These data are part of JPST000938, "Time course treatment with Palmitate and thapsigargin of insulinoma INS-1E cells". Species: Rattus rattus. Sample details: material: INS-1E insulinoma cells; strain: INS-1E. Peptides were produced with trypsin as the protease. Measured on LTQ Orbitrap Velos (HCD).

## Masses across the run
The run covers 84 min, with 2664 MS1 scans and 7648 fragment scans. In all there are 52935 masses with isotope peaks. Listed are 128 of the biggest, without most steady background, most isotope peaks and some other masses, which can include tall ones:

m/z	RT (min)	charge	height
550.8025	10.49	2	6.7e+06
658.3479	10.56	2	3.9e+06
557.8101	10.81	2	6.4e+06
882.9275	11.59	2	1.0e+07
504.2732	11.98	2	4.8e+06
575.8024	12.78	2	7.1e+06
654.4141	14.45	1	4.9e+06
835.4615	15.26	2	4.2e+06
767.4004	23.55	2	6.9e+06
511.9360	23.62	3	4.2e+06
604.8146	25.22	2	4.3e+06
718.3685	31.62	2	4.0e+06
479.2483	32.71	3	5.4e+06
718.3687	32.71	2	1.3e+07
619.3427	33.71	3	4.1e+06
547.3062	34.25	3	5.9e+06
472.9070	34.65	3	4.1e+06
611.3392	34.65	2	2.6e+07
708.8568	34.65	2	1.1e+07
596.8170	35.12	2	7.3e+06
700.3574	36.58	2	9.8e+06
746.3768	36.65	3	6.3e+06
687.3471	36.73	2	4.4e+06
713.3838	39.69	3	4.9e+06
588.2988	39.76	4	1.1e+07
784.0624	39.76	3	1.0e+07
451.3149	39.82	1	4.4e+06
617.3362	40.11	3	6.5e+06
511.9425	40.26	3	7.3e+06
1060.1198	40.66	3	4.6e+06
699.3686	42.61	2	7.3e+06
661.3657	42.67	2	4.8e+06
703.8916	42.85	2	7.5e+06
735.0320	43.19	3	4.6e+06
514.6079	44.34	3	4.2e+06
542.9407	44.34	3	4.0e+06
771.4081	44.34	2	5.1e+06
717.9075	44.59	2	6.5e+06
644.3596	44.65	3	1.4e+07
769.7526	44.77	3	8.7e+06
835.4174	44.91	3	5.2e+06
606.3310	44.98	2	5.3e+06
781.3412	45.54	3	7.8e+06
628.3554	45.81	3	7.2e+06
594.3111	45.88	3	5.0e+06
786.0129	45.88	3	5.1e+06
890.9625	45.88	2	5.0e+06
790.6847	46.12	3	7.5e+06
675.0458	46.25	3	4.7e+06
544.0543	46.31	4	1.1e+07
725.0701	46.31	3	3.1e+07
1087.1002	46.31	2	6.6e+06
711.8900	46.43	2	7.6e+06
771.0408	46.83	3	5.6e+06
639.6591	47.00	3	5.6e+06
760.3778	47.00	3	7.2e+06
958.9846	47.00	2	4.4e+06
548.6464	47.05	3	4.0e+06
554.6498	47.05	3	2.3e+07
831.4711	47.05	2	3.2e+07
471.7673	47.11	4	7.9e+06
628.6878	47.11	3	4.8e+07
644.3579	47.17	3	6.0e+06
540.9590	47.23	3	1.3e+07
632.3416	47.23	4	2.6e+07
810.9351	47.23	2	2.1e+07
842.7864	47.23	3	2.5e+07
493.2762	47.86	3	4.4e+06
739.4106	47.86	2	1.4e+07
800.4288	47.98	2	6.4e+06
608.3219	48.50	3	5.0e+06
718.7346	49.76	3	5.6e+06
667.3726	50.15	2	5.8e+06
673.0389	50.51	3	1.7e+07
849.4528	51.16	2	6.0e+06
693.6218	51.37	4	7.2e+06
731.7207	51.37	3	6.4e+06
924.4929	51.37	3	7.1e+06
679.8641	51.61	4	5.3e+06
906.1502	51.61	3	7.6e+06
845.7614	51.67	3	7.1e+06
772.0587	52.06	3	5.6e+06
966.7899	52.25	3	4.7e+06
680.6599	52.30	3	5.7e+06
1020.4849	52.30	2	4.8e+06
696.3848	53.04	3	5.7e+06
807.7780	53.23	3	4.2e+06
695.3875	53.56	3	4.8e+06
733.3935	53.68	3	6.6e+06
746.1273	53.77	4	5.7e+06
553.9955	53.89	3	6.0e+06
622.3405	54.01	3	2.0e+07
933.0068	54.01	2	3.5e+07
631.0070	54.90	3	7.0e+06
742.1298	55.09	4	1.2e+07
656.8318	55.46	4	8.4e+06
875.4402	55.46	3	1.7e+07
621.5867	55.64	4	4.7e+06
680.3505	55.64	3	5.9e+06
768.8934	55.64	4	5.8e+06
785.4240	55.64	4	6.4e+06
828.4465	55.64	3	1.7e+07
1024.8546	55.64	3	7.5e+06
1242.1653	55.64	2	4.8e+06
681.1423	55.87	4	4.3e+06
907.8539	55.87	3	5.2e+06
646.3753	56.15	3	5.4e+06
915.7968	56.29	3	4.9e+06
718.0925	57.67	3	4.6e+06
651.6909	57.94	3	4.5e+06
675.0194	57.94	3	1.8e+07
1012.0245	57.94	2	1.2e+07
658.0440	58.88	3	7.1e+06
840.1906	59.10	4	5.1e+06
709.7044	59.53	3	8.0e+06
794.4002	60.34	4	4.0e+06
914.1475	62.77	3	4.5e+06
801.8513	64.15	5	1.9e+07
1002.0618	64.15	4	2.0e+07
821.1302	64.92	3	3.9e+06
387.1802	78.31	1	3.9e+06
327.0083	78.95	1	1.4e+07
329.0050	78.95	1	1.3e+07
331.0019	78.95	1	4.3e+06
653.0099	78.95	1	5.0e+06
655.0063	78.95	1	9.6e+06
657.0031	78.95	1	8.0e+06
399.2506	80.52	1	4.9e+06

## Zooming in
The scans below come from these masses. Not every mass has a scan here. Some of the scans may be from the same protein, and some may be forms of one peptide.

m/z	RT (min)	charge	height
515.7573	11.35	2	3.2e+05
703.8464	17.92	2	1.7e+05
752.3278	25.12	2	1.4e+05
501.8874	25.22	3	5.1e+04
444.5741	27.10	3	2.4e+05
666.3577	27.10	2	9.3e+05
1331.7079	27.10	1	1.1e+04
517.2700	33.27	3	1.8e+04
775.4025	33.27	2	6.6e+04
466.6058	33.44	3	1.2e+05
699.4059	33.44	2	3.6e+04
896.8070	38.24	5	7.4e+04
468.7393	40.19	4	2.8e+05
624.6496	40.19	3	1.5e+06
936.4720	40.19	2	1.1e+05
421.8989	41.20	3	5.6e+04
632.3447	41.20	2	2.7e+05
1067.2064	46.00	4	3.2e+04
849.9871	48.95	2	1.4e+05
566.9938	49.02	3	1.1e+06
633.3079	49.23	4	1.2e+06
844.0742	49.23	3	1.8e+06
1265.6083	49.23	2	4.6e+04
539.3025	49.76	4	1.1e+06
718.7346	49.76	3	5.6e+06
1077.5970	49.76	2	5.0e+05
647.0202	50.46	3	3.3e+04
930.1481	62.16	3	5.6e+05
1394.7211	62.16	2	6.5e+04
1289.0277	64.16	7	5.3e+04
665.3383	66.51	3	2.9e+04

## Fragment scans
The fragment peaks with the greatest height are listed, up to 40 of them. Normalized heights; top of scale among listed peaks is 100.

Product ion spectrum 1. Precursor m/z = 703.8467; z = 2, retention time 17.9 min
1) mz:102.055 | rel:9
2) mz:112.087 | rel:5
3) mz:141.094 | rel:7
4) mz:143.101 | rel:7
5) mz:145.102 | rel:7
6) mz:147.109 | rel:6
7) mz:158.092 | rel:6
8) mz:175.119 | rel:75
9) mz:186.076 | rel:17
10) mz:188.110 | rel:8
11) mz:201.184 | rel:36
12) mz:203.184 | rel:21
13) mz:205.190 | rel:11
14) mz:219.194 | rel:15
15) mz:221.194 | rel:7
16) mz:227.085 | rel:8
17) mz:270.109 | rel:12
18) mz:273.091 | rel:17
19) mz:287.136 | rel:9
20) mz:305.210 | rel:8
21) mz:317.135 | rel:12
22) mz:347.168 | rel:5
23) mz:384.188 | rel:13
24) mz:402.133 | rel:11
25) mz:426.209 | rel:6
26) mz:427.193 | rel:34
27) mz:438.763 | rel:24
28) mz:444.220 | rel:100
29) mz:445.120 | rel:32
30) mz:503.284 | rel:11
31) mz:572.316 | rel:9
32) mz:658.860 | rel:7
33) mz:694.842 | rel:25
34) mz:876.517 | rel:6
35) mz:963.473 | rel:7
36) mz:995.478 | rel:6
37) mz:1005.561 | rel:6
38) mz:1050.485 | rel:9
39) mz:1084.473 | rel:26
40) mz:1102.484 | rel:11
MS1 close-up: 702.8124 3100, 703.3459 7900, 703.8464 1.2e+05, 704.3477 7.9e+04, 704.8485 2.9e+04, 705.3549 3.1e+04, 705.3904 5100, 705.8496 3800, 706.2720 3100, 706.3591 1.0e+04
Interpreted peaks: nothing assigned
Top hit: no confident match

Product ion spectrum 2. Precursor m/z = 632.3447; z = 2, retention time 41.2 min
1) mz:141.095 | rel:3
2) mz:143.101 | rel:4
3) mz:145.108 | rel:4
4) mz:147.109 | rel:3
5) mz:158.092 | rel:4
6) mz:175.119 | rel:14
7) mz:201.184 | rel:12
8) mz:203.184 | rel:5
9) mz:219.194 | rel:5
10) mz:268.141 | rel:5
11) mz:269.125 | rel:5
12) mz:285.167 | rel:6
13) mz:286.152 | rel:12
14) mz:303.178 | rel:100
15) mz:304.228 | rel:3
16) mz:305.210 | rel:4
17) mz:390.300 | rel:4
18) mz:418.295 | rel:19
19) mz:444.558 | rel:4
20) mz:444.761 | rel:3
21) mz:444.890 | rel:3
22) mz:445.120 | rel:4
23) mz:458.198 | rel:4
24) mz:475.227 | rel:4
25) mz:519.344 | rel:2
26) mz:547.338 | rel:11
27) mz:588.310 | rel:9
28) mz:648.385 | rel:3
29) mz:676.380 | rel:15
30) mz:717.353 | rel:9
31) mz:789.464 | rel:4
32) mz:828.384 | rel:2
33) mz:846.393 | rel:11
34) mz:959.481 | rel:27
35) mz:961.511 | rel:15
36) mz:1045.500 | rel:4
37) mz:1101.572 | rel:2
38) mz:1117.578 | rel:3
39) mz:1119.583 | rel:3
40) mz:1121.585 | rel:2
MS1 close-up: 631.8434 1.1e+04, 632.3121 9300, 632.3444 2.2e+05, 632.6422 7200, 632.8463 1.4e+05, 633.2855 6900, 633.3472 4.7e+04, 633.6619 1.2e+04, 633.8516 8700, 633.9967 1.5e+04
Interpreted peaks: 158.092 [y1-NH3], 175.119 [y1], 285.167 [y2-H2O], 286.152 [y2-NH3], 303.178 [y2], 305.210 [intact tag], 390.300 [a1], 418.295 [b1], 458.198 [y4-NH3], 475.227 [y4], 519.344 [a2], 547.338 [b2], 588.310 [y5], 648.385 [a3], 676.380 [b3], 717.353 [y6], 789.464 [b4], 828.384 [y7-H2O], 846.393 [y7], 961.511 [b6]
Top hit: [iTRAQ8plex]-LEELGDQR
P(correct): 99%
From: Inositol 1,4,5-trisphosphate-gated calcium channel ITPR1 (Itpr1, P29994, Rattus norvegicus)

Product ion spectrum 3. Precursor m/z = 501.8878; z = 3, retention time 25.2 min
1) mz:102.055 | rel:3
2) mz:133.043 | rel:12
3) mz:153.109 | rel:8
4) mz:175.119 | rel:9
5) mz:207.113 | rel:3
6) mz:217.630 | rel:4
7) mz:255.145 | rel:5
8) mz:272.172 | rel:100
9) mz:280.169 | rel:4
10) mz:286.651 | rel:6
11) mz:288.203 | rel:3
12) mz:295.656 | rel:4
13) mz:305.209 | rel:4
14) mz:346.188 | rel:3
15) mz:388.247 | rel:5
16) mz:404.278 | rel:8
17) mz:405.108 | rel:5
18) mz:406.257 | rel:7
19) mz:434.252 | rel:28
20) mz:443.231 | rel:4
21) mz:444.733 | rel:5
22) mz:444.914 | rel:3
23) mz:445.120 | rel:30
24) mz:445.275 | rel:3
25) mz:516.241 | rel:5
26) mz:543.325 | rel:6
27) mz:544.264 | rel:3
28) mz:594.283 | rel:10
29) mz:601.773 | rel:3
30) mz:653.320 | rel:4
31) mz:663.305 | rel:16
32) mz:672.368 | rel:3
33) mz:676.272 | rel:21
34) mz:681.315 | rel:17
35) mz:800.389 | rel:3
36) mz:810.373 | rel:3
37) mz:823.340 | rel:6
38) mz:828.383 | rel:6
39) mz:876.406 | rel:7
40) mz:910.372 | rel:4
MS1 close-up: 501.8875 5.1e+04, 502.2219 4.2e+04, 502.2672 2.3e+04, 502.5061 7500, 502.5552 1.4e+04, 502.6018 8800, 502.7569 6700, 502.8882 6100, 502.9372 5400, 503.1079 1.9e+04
Interpreted peaks: 102.055 [immonium E], 133.043 [immonium C(cam)], 175.119 [y1], 255.145 [y2-NH3], 272.172 [y2], 305.209 [intact tag], 405.108 [internal C[Carbamidomethyl]ED], 406.257 [a1], 434.252 [b1], 516.241 [y4], 594.283 [b2], 653.320 [a3], 663.305 [b3-H2O], 676.272 [y5], 681.315 [b3], 800.389 [a4], 810.373 [b4-H2O], 823.340 [y6], 828.383 [b4], 910.372 [y7]
Top hit: [iTRAQ8plex]-EC[Carbamidomethyl]SFC[Carbamidomethyl]EDPR
P(correct): 99%
From: PHD finger protein 14 (Phf14, A0A0G2K7P2, Rattus norvegicus)

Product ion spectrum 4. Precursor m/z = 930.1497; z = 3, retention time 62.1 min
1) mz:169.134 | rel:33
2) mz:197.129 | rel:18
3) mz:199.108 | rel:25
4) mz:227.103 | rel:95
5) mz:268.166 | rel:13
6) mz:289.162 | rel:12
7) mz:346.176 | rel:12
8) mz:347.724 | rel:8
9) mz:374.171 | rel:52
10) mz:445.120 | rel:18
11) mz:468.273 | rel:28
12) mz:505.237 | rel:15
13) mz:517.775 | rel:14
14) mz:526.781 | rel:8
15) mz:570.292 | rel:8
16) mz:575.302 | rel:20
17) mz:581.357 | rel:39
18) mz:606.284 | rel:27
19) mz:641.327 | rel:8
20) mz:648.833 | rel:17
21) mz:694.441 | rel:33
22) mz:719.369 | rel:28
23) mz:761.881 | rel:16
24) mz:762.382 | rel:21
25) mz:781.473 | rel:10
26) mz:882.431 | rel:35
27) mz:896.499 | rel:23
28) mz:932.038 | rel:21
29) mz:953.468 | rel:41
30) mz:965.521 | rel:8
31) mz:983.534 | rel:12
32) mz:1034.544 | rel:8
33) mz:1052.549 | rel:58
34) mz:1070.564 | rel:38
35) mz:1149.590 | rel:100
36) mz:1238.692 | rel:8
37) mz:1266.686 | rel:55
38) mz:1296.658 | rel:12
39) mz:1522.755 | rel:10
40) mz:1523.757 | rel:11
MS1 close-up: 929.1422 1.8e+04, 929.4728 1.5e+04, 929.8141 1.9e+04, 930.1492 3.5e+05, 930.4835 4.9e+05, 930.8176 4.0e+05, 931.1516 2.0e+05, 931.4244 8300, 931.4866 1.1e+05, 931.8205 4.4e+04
Interpreted peaks: 169.134 [internal PV-CO], 197.129 [internal PV], 199.108 [internal PE-CO], 227.103 [internal PE], 268.166 [internal PVA], 289.162 [y2], 374.171 [internal PEF], 468.273 [b1], 505.237 [y4], 570.292 [internal PVPEF], 575.302 [y10²⁺], 581.357 [b2], 606.284 [y5], 641.327 [internal PEFPVA], 648.833 [y11²⁺], 694.441 [b3], 719.369 [y6], 761.881 [y13²⁺], 762.382 [y13²⁺+i], 781.473 [b4], 882.431 [y7], 896.499 [b5], 953.468 [y8], 965.521 [b6-H2O], 983.534 [b6], 1070.564 [b7], 1149.590 [y10], 1238.692 [a9], 1266.686 [b9], 1296.658 [y11], 1522.755 [y13], 1523.757 [y13+i]
Top hit: [iTRAQ8plex]-YILSDSSPVPEFPVAYLTSENR
P(correct): 99%
From: Carnitine O-palmitoyltransferase 2, mitochondrial (Cpt2, P18886, Rattus norvegicus)

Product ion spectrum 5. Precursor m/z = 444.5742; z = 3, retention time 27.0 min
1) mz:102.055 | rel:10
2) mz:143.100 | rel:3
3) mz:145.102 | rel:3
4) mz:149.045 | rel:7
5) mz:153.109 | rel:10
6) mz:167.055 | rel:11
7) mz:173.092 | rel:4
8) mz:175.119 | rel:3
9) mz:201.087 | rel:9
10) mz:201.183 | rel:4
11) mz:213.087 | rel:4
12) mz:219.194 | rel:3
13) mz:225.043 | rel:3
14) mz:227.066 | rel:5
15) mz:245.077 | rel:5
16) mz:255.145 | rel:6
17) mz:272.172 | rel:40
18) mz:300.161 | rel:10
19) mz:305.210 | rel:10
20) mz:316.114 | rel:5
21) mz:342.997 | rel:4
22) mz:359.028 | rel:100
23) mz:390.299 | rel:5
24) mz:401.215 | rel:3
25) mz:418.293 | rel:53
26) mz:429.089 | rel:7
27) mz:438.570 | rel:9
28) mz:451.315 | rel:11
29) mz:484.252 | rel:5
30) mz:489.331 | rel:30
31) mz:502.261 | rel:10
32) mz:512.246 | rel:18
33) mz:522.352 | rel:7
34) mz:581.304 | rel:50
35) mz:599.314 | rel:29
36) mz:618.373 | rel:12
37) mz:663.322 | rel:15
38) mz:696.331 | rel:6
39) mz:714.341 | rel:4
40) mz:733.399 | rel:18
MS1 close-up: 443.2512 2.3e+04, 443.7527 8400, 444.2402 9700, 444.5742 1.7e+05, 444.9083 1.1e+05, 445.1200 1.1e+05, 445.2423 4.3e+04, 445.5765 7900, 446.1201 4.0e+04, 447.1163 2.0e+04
Interpreted peaks: 102.055 [immonium E], 173.092 [internal AE-CO], 175.119 [y1], 201.087 [internal AE], 213.087 [internal DP], 227.066 [internal ED-H2O], 245.077 [internal ED], 255.145 [y2-NH3], 272.172 [y2], 300.161 [y5²⁺], 305.210 [intact tag], 316.114 [internal AED], 390.299 [a1], 401.215 [y3], 418.293 [b1], 438.570 [parent-H2O³⁺], 484.252 [y4-H2O], 489.331 [b2], 502.261 [y4], 581.304 [y5-H2O], 599.314 [y5], 618.373 [b3], 696.331 [y6-H2O], 714.341 [y6], 733.399 [b4]
Top hit: [iTRAQ8plex]-LAEDPTEPR
P(correct): 99%
From: ATP-sensitive inward rectifier potassium channel 11 (Kcnj11, P70673, Rattus norvegicus)

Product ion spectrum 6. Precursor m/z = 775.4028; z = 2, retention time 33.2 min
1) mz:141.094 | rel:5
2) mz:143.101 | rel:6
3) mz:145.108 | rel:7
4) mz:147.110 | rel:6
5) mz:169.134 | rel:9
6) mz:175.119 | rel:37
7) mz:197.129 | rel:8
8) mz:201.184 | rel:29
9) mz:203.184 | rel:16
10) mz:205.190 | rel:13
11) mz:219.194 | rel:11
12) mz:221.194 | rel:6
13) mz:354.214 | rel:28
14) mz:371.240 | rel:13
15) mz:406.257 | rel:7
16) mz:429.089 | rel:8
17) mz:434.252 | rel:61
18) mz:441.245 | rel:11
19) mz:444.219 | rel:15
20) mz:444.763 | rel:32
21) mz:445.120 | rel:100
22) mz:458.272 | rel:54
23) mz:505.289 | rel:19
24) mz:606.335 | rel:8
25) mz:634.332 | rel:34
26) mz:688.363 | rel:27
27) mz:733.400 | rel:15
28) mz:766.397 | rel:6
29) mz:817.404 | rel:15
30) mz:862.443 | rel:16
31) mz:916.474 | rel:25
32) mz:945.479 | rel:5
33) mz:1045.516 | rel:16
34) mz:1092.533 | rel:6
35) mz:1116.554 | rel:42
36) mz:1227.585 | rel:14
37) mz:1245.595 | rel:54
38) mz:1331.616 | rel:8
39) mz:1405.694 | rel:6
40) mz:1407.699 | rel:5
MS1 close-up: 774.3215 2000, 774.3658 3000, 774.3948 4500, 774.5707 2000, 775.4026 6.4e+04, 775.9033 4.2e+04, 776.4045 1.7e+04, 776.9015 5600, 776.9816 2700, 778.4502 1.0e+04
Interpreted peaks: 169.134 [internal PV-CO], 175.119 [y1], 197.129 [internal PV], 354.214 [y3-NH3], 371.240 [y3], 406.257 [a1], 434.252 [b1], 441.245 [y4-NH3], 458.272 [y4], 505.289 [b2], 606.335 [a3], 634.332 [b3], 688.363 [y6], 733.400 [b4], 766.397 [parent-H2O²⁺], 817.404 [y7], 862.443 [b5], 916.474 [y8], 945.479 [b6-H2O], 1045.516 [y9], 1092.533 [b7], 1116.554 [y10]
Top hit: [iTRAQ8plex]-EAEVETESPVR
P(correct): 99%
From: peptidylprolyl isomerase (Fkbp11, A6KCA2, Rattus norvegicus)

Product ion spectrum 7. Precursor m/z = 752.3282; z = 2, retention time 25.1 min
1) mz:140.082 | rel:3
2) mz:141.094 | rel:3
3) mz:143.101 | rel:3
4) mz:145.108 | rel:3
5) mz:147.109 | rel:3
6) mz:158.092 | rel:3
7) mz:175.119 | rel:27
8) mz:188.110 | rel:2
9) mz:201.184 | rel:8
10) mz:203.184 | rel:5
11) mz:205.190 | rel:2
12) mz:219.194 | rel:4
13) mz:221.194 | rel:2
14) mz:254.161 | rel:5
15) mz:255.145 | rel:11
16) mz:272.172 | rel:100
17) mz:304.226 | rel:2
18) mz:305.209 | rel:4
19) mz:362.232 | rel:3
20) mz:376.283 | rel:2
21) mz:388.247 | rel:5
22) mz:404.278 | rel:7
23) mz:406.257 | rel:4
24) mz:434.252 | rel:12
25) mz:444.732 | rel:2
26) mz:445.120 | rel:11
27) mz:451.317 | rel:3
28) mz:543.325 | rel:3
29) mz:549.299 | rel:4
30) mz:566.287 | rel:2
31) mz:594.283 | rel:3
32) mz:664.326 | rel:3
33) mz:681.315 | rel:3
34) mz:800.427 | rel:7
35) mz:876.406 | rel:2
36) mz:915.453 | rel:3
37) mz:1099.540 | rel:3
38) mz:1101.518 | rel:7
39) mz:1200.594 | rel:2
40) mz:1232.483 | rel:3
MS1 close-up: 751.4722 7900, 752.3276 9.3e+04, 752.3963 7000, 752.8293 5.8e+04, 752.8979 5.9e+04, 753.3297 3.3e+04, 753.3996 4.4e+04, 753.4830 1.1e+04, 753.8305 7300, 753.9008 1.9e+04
The same neutral mass as scan 3, at another charge and at about the same time. The peaks in common include scan 3's b1, b2, b3, y1 and y2.
Interpreted peaks: 158.092 [y1-NH3], 175.119 [y1], 254.161 [y2-H2O], 255.145 [y2-NH3], 272.172 [y2], 305.209 [intact tag], 406.257 [a1], 434.252 [b1], 566.287 [a2], 594.283 [b2], 681.315 [b3], 1232.483 [b7]
Top hit: [iTRAQ8plex]-EC[Carbamidomethyl]SFC[Carbamidomethyl]EDPR
P(correct): 99%
From: PHD finger protein 14 (Phf14, A0A0G2K7P2, Rattus norvegicus)

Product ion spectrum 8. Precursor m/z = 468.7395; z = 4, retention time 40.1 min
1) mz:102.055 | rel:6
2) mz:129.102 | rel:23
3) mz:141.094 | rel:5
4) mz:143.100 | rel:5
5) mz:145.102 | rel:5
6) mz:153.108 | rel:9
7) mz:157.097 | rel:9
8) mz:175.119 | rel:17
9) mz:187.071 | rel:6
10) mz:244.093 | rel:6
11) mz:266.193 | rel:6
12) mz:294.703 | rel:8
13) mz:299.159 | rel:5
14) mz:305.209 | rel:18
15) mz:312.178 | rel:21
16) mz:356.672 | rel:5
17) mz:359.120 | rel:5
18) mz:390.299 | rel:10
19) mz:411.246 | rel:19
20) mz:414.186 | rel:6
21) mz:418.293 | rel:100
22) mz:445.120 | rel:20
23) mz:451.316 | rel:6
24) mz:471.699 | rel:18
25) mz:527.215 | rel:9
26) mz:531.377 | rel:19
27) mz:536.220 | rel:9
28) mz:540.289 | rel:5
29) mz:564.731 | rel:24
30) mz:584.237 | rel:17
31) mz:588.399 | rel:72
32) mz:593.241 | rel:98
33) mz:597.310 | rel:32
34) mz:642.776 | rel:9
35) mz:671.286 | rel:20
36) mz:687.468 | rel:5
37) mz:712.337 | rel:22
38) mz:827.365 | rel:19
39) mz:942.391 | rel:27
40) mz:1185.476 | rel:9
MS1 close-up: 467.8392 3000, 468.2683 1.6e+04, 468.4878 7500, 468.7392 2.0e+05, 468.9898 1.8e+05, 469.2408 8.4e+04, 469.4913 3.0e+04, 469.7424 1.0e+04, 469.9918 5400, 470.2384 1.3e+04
Interpreted peaks: 102.055 [immonium E], 129.102 [internal GV-CO], 157.097 [internal GV], 175.119 [y1], 187.071 [internal GE], 244.093 [internal GGE], 299.159 [y5²⁺], 305.209 [intact tag], 312.178 [y2], 356.672 [y6²⁺], 359.120 [internal GGED], 390.299 [a1], 411.246 [y3], 414.186 [y7²⁺], 418.293 [b1], 471.699 [y8²⁺], 527.215 [y9-H2O²⁺], 531.377 [b2], 536.220 [y9²⁺], 540.289 [y4], 564.731 [y10²⁺], 584.237 [y11-H2O²⁺], 588.399 [b3], 593.241 [y11²⁺], 597.310 [y5], 642.776 [y12²⁺], 671.286 [y13²⁺], 687.468 [b4], 712.337 [y6], 827.365 [y7], 942.391 [y8], 1185.476 [y11]
Top hit: [iTRAQ8plex]-ILGVGGEDDDGEVHR
P(correct): 99%
From: Tumor protein p53-inducible protein 11 (Tp53i11, B3DMA0, Rattus norvegicus)

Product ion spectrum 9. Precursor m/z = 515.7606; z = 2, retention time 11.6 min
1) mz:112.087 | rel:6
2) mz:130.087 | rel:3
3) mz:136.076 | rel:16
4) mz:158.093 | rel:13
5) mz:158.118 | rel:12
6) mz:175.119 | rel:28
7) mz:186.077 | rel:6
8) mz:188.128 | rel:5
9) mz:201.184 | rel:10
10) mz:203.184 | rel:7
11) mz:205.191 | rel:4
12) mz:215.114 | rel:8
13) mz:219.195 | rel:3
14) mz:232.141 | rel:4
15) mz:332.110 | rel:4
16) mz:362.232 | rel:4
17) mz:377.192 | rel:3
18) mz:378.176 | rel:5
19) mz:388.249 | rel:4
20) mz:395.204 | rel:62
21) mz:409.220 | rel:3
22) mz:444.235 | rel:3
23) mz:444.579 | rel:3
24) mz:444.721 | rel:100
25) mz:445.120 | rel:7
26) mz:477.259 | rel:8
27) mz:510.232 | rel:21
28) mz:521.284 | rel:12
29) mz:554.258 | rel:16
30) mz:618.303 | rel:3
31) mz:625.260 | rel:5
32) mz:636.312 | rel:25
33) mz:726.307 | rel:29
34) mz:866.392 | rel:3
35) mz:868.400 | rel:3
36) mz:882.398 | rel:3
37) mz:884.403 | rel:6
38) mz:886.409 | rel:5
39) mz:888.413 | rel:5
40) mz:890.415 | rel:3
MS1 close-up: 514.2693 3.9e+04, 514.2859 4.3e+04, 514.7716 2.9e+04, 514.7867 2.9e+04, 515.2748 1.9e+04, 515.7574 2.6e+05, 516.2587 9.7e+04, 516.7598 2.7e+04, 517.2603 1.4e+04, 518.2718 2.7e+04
Interpreted peaks: nothing assigned
Top hit: no confident match

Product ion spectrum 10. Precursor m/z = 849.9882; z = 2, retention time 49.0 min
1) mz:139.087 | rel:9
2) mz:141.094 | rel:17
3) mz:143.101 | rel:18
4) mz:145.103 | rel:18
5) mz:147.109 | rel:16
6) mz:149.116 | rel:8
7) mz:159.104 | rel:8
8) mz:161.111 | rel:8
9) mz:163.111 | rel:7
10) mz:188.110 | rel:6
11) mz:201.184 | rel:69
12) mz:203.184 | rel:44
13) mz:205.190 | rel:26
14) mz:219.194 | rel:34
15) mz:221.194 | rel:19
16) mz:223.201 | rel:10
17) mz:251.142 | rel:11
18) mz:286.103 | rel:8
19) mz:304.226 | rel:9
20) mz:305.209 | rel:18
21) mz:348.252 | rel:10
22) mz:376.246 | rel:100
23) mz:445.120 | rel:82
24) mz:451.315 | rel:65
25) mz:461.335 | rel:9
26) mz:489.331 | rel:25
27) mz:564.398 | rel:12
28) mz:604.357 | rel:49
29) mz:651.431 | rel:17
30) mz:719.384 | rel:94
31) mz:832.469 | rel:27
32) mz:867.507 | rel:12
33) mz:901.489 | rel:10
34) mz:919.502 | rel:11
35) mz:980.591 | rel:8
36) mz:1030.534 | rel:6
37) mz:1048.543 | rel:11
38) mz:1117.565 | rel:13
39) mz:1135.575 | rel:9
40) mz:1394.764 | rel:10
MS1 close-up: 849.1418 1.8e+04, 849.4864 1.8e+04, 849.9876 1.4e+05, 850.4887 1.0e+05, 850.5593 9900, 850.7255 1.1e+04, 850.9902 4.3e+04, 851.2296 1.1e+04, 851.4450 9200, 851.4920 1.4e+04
Interpreted peaks: 305.209 [intact tag], 348.252 [a1], 376.246 [b1], 451.315 [y1], 461.335 [a2], 489.331 [b2], 564.398 [y2], 604.357 [b3], 651.431 [y3], 719.384 [b4], 832.469 [b5], 867.507 [y5], 901.489 [b6-H2O], 919.502 [b6], 980.591 [y6], 1030.534 [b7-H2O], 1048.543 [b7], 1117.565 [b8-H2O], 1135.575 [b8]
Top hit: [iTRAQ8plex]-ALDDISESIK[iTRAQ8plex]
P(correct): 99%
From: Oligoribonuclease, mitochondrial (Rexo2, Q5U1X1, Rattus norvegicus)

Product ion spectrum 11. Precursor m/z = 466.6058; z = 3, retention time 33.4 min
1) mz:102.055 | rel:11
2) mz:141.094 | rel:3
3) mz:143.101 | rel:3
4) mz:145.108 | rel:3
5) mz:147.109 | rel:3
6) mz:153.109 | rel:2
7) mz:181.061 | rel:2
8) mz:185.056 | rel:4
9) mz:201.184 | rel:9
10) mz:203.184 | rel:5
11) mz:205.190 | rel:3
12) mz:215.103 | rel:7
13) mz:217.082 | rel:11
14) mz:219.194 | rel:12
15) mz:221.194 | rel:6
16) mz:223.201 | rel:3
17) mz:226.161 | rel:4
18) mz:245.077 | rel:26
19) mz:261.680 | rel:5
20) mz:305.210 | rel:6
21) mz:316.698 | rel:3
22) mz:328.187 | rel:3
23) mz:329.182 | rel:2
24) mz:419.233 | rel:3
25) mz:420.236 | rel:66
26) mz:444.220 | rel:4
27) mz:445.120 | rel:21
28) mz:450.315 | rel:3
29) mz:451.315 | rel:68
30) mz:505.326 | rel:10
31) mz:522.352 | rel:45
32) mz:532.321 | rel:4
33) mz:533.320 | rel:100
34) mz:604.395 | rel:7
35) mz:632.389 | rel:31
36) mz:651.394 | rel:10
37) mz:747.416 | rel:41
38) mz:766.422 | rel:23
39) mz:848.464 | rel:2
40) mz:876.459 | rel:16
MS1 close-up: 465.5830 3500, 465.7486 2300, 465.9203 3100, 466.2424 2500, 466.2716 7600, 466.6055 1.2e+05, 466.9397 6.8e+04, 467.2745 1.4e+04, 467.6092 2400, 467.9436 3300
Interpreted peaks: 102.055 [immonium E], 215.103 [internal VD], 217.082 [internal DE-CO], 226.161 [y1²⁺], 245.077 [internal DE], 261.680 [y2²⁺], 305.210 [intact tag], 328.187 [internal LVD], 420.236 [b1], 451.315 [y1], 505.326 [a2], 522.352 [y2], 533.320 [b2], 604.395 [a3], 632.389 [b3], 651.394 [y3], 747.416 [b4], 766.422 [y4], 848.464 [y5-NH3], 876.459 [b5]
Top hit: [iTRAQ8plex]-DLVDEAK[iTRAQ8plex]
P(correct): 99%
From: Kelch-like protein 20 (Klhl20, D3Z8N4, Rattus norvegicus) (or a close relative)

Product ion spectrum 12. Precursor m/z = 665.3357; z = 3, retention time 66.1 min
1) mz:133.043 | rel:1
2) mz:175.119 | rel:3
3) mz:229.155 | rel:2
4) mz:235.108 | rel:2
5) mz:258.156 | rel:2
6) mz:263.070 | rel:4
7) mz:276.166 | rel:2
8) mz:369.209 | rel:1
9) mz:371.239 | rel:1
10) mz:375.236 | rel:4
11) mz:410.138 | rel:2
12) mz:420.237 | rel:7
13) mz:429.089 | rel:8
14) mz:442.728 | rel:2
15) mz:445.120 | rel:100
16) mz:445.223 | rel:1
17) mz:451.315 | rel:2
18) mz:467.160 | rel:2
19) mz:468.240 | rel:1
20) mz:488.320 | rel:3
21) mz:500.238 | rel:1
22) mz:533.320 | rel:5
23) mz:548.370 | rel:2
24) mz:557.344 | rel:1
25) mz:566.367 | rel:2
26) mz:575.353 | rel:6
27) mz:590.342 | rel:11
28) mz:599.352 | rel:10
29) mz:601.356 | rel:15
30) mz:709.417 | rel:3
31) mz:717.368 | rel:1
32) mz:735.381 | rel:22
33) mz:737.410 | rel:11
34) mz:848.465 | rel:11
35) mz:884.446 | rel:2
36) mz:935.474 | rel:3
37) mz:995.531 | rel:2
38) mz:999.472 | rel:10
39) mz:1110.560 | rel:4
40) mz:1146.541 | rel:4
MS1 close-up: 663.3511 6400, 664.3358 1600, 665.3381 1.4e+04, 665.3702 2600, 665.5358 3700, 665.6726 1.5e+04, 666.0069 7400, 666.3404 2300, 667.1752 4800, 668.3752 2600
Interpreted peaks: 133.043 [immonium C(cam)], 175.119 [y1], 258.156 [y2-H2O], 276.166 [y2], 375.236 [y3], 410.138 [internal FM[Oxidation]D], 420.237 [b1], 467.160 [internal GFM[Oxidation]D], 488.320 [y4], 533.320 [b2], 557.344 [y5-H2O], 575.353 [y5], 590.342 [b3], 709.417 [a4], 717.368 [y6-H2O], 735.381 [y6], 737.410 [b4], 848.465 [y7], 884.446 [b5], 935.474 [b6-CH4SO], 995.531 [y8], 999.472 [b6], 1110.560 [y9], 1146.541 [b7]
Top hit: [iTRAQ8plex]-DLGFM[Oxidation]DFIC[Carbamidomethyl]SLVTR
P(correct): 99%
From: HEAT repeat-containing protein 1 (Heatr1, M0R3U0, Rattus norvegicus)

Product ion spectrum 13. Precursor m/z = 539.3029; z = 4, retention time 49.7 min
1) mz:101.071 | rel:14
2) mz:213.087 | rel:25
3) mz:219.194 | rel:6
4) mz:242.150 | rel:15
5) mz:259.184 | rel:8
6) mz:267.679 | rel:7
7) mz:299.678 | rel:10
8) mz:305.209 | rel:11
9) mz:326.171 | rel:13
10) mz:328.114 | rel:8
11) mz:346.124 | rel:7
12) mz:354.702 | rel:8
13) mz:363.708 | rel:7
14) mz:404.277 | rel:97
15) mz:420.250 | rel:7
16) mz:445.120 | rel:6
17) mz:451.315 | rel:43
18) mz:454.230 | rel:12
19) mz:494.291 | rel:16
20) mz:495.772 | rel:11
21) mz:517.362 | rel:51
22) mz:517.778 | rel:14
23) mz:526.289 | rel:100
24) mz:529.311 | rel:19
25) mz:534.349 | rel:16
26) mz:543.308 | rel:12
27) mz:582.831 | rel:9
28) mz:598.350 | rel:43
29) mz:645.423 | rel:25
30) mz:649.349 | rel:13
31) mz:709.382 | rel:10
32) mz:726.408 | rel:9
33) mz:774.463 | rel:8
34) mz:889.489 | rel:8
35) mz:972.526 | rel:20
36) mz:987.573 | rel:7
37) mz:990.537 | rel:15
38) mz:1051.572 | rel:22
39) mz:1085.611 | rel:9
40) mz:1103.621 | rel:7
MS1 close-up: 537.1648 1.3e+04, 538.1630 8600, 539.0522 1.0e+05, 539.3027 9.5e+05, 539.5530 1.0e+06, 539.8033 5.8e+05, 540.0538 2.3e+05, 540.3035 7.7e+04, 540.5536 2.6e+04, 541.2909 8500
Interpreted peaks: 101.071 [immonium Q], 213.087 [internal PD], 242.150 [internal LQ], 267.679 [y2-CH4SO²⁺], 299.678 [y2²⁺], 305.209 [intact tag], 326.171 [internal LPD], 328.114 [internal EDT-H2O], 346.124 [internal EDT], 363.708 [y3²⁺], 404.277 [b1], 420.250 [y4²⁺], 451.315 [y1], 454.230 [internal PDLQ], 494.291 [y6-CH4SO²⁺], 517.362 [b2], 517.778 [y6-NH3²⁺], 526.289 [y6²⁺], 534.349 [y2-CH4SO], 582.831 [y7²⁺], 598.350 [y2], 645.423 [b3], 709.382 [y3-NH3], 726.408 [y3], 774.463 [b4], 889.489 [b5], 972.526 [b6-H2O], 987.573 [y6-CH4SO], 990.537 [b6], 1051.572 [y6], 1085.611 [b7-H2O], 1103.621 [b7]
Top hit: [iTRAQ8plex]-VLQEDTLPDLQM[Oxidation]K[iTRAQ8plex]
P(correct): 99%
From: Basigin (Bsg, P26453, Rattus norvegicus)

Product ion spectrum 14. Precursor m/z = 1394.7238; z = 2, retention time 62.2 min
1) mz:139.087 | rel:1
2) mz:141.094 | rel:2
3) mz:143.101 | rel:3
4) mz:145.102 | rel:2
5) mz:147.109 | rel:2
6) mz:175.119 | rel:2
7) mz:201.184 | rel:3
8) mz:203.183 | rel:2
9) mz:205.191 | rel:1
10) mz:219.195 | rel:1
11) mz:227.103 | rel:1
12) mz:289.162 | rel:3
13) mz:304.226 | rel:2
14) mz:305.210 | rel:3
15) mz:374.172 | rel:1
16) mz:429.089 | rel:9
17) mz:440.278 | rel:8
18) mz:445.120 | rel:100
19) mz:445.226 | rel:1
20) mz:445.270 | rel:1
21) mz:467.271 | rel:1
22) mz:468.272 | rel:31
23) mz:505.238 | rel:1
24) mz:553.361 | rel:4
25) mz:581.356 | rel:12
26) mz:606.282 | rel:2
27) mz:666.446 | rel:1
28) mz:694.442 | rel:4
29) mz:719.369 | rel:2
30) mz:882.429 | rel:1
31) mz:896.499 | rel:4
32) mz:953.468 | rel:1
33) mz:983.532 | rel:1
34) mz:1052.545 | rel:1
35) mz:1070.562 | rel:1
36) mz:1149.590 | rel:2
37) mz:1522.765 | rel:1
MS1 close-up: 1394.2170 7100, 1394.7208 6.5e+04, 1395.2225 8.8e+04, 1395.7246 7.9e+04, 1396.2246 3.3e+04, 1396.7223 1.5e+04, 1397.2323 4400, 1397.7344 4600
Same neutral mass as scan 4, in a different charge state and at about the same time. Shared peaks include scan 4's y2, y4, y5, y6, y7, y8, y10 and y13.
Interpreted peaks: 175.119 [y1], 289.162 [y2], 305.210 [intact tag], 374.172 [internal PEF], 440.278 [a1], 468.272 [b1], 505.238 [y4], 553.361 [a2], 581.356 [b2], 606.282 [y5], 666.446 [a3], 694.442 [b3], 719.369 [y6], 882.429 [y7], 896.499 [b5], 953.468 [y8], 983.532 [b6], 1052.545 [y9], 1070.562 [b7], 1149.590 [y10], 1522.765 [y13]
Top hit: [iTRAQ8plex]-YILSDSSPVPEFPVAYLTSENR
P(correct): 99%
From: Carnitine O-palmitoyltransferase 2, mitochondrial (Cpt2, P18886, Rattus norvegicus)

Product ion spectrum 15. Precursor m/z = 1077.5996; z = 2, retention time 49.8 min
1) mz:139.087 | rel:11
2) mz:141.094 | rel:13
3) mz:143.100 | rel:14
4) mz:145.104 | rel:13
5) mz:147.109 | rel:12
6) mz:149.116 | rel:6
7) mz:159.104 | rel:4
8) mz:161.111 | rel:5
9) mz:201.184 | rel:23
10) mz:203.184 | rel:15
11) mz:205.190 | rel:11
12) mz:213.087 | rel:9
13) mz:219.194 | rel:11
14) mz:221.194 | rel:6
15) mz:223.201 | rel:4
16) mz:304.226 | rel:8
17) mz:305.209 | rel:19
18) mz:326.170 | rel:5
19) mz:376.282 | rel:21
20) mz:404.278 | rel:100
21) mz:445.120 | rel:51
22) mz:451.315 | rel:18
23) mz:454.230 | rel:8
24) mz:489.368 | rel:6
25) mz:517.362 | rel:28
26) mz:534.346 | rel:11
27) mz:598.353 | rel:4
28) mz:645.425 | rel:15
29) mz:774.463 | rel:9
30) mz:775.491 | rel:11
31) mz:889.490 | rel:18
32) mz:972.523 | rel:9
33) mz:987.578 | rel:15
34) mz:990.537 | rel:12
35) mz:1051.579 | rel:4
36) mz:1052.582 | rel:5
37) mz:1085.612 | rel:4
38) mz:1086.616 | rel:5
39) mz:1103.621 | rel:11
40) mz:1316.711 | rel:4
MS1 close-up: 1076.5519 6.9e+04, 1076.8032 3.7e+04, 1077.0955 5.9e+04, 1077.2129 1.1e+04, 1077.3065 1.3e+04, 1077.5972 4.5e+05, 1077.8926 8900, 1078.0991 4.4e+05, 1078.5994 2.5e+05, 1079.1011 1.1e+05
Same neutral mass as scan 13, at another charge and at about the same time. Recurring here: that scan's b3, b4, b5, b6, b7, y1, y2 and y6.
Interpreted peaks: 213.087 [internal PD], 305.209 [intact tag], 326.170 [internal LPD], 376.282 [a1], 404.278 [b1], 451.315 [y1], 454.230 [internal PDLQ], 489.368 [a2], 517.362 [b2], 534.346 [y2-CH4SO], 598.353 [y2], 645.425 [b3], 774.463 [b4], 775.491 [y4-CH4SO], 889.490 [b5], 972.523 [b6-H2O], 987.578 [y6-CH4SO], 990.537 [b6], 1051.579 [y6], 1085.612 [b7-H2O], 1086.616 [b7-H2O+i], 1103.621 [b7]
Top hit: [iTRAQ8plex]-VLQEDTLPDLQM[Oxidation]K[iTRAQ8plex]
P(correct): 99%
From: Basigin (Bsg, P26453, Rattus norvegicus)

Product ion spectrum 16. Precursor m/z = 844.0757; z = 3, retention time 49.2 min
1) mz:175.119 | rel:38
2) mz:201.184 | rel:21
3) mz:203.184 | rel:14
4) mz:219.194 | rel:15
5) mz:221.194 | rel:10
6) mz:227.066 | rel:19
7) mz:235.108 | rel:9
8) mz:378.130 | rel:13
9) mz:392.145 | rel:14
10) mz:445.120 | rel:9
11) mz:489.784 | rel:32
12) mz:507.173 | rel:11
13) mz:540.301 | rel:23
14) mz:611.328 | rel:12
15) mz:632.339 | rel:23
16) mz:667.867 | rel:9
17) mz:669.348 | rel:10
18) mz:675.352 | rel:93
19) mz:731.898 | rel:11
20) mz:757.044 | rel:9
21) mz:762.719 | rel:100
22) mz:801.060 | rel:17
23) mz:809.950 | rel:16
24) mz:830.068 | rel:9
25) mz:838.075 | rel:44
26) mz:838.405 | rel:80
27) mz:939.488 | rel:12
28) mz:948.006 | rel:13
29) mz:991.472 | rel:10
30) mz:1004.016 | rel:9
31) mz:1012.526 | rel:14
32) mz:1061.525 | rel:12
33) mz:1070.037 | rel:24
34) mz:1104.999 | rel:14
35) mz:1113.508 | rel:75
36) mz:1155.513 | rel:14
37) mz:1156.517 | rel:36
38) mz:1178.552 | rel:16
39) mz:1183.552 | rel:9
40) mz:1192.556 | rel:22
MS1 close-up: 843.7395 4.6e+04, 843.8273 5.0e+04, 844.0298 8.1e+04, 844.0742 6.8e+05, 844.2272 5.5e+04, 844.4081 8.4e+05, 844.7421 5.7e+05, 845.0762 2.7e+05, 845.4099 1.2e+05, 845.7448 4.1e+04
Interpreted peaks: 175.119 [y1], 227.066 [b2-H2O], 378.130 [internal DFD], 392.145 [b3], 489.784 [y5²⁺], 507.173 [b4], 611.328 [y7²⁺], 667.867 [y8²⁺], 731.898 [y9²⁺], 762.719 [y15³⁺], 801.060 [y16³⁺], 809.950 [y10²⁺], 838.075 [parent-H2O³⁺], 838.405 [parent-NH3³⁺], 939.488 [y12-NH3²⁺], 948.006 [y12²⁺], 1004.016 [y13-NH3²⁺], 1012.526 [y13²⁺], 1061.525 [y14-NH3²⁺], 1070.037 [y14²⁺], 1178.552 [b16²⁺]
Top hit: [Acetyl]-SDFDEFERQLNENK[iTRAQ8plex]QER
P(correct): 99%
From: Splicing factor U2AF subunit (U2af2, F2Z3T9, Rattus norvegicus)

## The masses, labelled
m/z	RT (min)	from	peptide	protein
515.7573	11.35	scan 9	unknown	-
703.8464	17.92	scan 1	unknown	-
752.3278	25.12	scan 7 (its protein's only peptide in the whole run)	[iTRAQ8plex]-EC[Carbamidomethyl]SFC[Carbamidomethyl]EDPR	Phf14 (rests on one peptide)
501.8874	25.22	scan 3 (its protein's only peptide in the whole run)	[iTRAQ8plex]-EC[Carbamidomethyl]SFC[Carbamidomethyl]EDPR	Phf14 (rests on one peptide)
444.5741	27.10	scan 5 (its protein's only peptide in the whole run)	[iTRAQ8plex]-LAEDPTEPR	Kcnj11 (rests on one peptide)
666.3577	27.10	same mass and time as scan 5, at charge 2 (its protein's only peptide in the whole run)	[iTRAQ8plex]-LAEDPTEPR	Kcnj11 (rests on one peptide)
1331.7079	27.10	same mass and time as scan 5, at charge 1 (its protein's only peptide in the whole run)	[iTRAQ8plex]-LAEDPTEPR	Kcnj11 (rests on one peptide)
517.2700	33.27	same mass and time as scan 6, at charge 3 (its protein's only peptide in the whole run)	[iTRAQ8plex]-EAEVETESPVR	Fkbp11 (rests on one peptide)
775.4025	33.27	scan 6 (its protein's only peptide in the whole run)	[iTRAQ8plex]-EAEVETESPVR	Fkbp11 (rests on one peptide)
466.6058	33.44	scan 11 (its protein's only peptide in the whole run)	[iTRAQ8plex]-DLVDEAK[iTRAQ8plex]	Klhl20 (or a close relative) (rests on one peptide)
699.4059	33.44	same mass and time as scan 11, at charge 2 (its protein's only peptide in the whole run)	[iTRAQ8plex]-DLVDEAK[iTRAQ8plex]	Klhl20 (or a close relative) (rests on one peptide)
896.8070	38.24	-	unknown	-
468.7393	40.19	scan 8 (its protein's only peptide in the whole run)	[iTRAQ8plex]-ILGVGGEDDDGEVHR	Tp53i11 (rests on one peptide)
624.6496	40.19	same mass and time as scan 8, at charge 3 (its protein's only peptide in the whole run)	[iTRAQ8plex]-ILGVGGEDDDGEVHR	Tp53i11 (rests on one peptide)
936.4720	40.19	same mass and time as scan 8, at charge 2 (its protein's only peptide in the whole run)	[iTRAQ8plex]-ILGVGGEDDDGEVHR	Tp53i11 (rests on one peptide)
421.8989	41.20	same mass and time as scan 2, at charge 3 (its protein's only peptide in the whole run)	[iTRAQ8plex]-LEELGDQR	Itpr1 (rests on one peptide)
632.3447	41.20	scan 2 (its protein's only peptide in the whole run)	[iTRAQ8plex]-LEELGDQR	Itpr1 (rests on one peptide)
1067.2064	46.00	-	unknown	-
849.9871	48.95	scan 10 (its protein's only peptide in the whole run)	[iTRAQ8plex]-ALDDISESIK[iTRAQ8plex]	Rexo2 (rests on one peptide)
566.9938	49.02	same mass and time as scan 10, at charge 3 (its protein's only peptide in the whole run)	[iTRAQ8plex]-ALDDISESIK[iTRAQ8plex]	Rexo2 (rests on one peptide)
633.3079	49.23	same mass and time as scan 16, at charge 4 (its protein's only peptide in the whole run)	[Acetyl]-SDFDEFERQLNENK[iTRAQ8plex]QER	U2af2 (rests on one peptide)
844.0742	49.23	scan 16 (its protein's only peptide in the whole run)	[Acetyl]-SDFDEFERQLNENK[iTRAQ8plex]QER	U2af2 (rests on one peptide)
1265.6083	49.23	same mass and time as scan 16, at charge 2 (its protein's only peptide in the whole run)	[Acetyl]-SDFDEFERQLNENK[iTRAQ8plex]QER	U2af2 (rests on one peptide)
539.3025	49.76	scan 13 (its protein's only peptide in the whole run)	[iTRAQ8plex]-VLQEDTLPDLQM[Oxidation]K[iTRAQ8plex]	Bsg (rests on one peptide)
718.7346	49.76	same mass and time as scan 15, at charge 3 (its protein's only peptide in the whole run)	[iTRAQ8plex]-VLQEDTLPDLQM[Oxidation]K[iTRAQ8plex]	Bsg (rests on one peptide)
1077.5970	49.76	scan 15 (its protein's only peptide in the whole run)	[iTRAQ8plex]-VLQEDTLPDLQM[Oxidation]K[iTRAQ8plex]	Bsg (rests on one peptide)
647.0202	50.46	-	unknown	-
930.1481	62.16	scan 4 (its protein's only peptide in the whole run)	[iTRAQ8plex]-YILSDSSPVPEFPVAYLTSENR	Cpt2 (rests on one peptide)
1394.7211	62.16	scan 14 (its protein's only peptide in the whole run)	[iTRAQ8plex]-YILSDSSPVPEFPVAYLTSENR	Cpt2 (rests on one peptide)
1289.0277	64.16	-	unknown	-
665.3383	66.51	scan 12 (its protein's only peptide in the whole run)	[iTRAQ8plex]-DLGFM[Oxidation]DFIC[Carbamidomethyl]SLVTR	Heatr1 (rests on one peptide)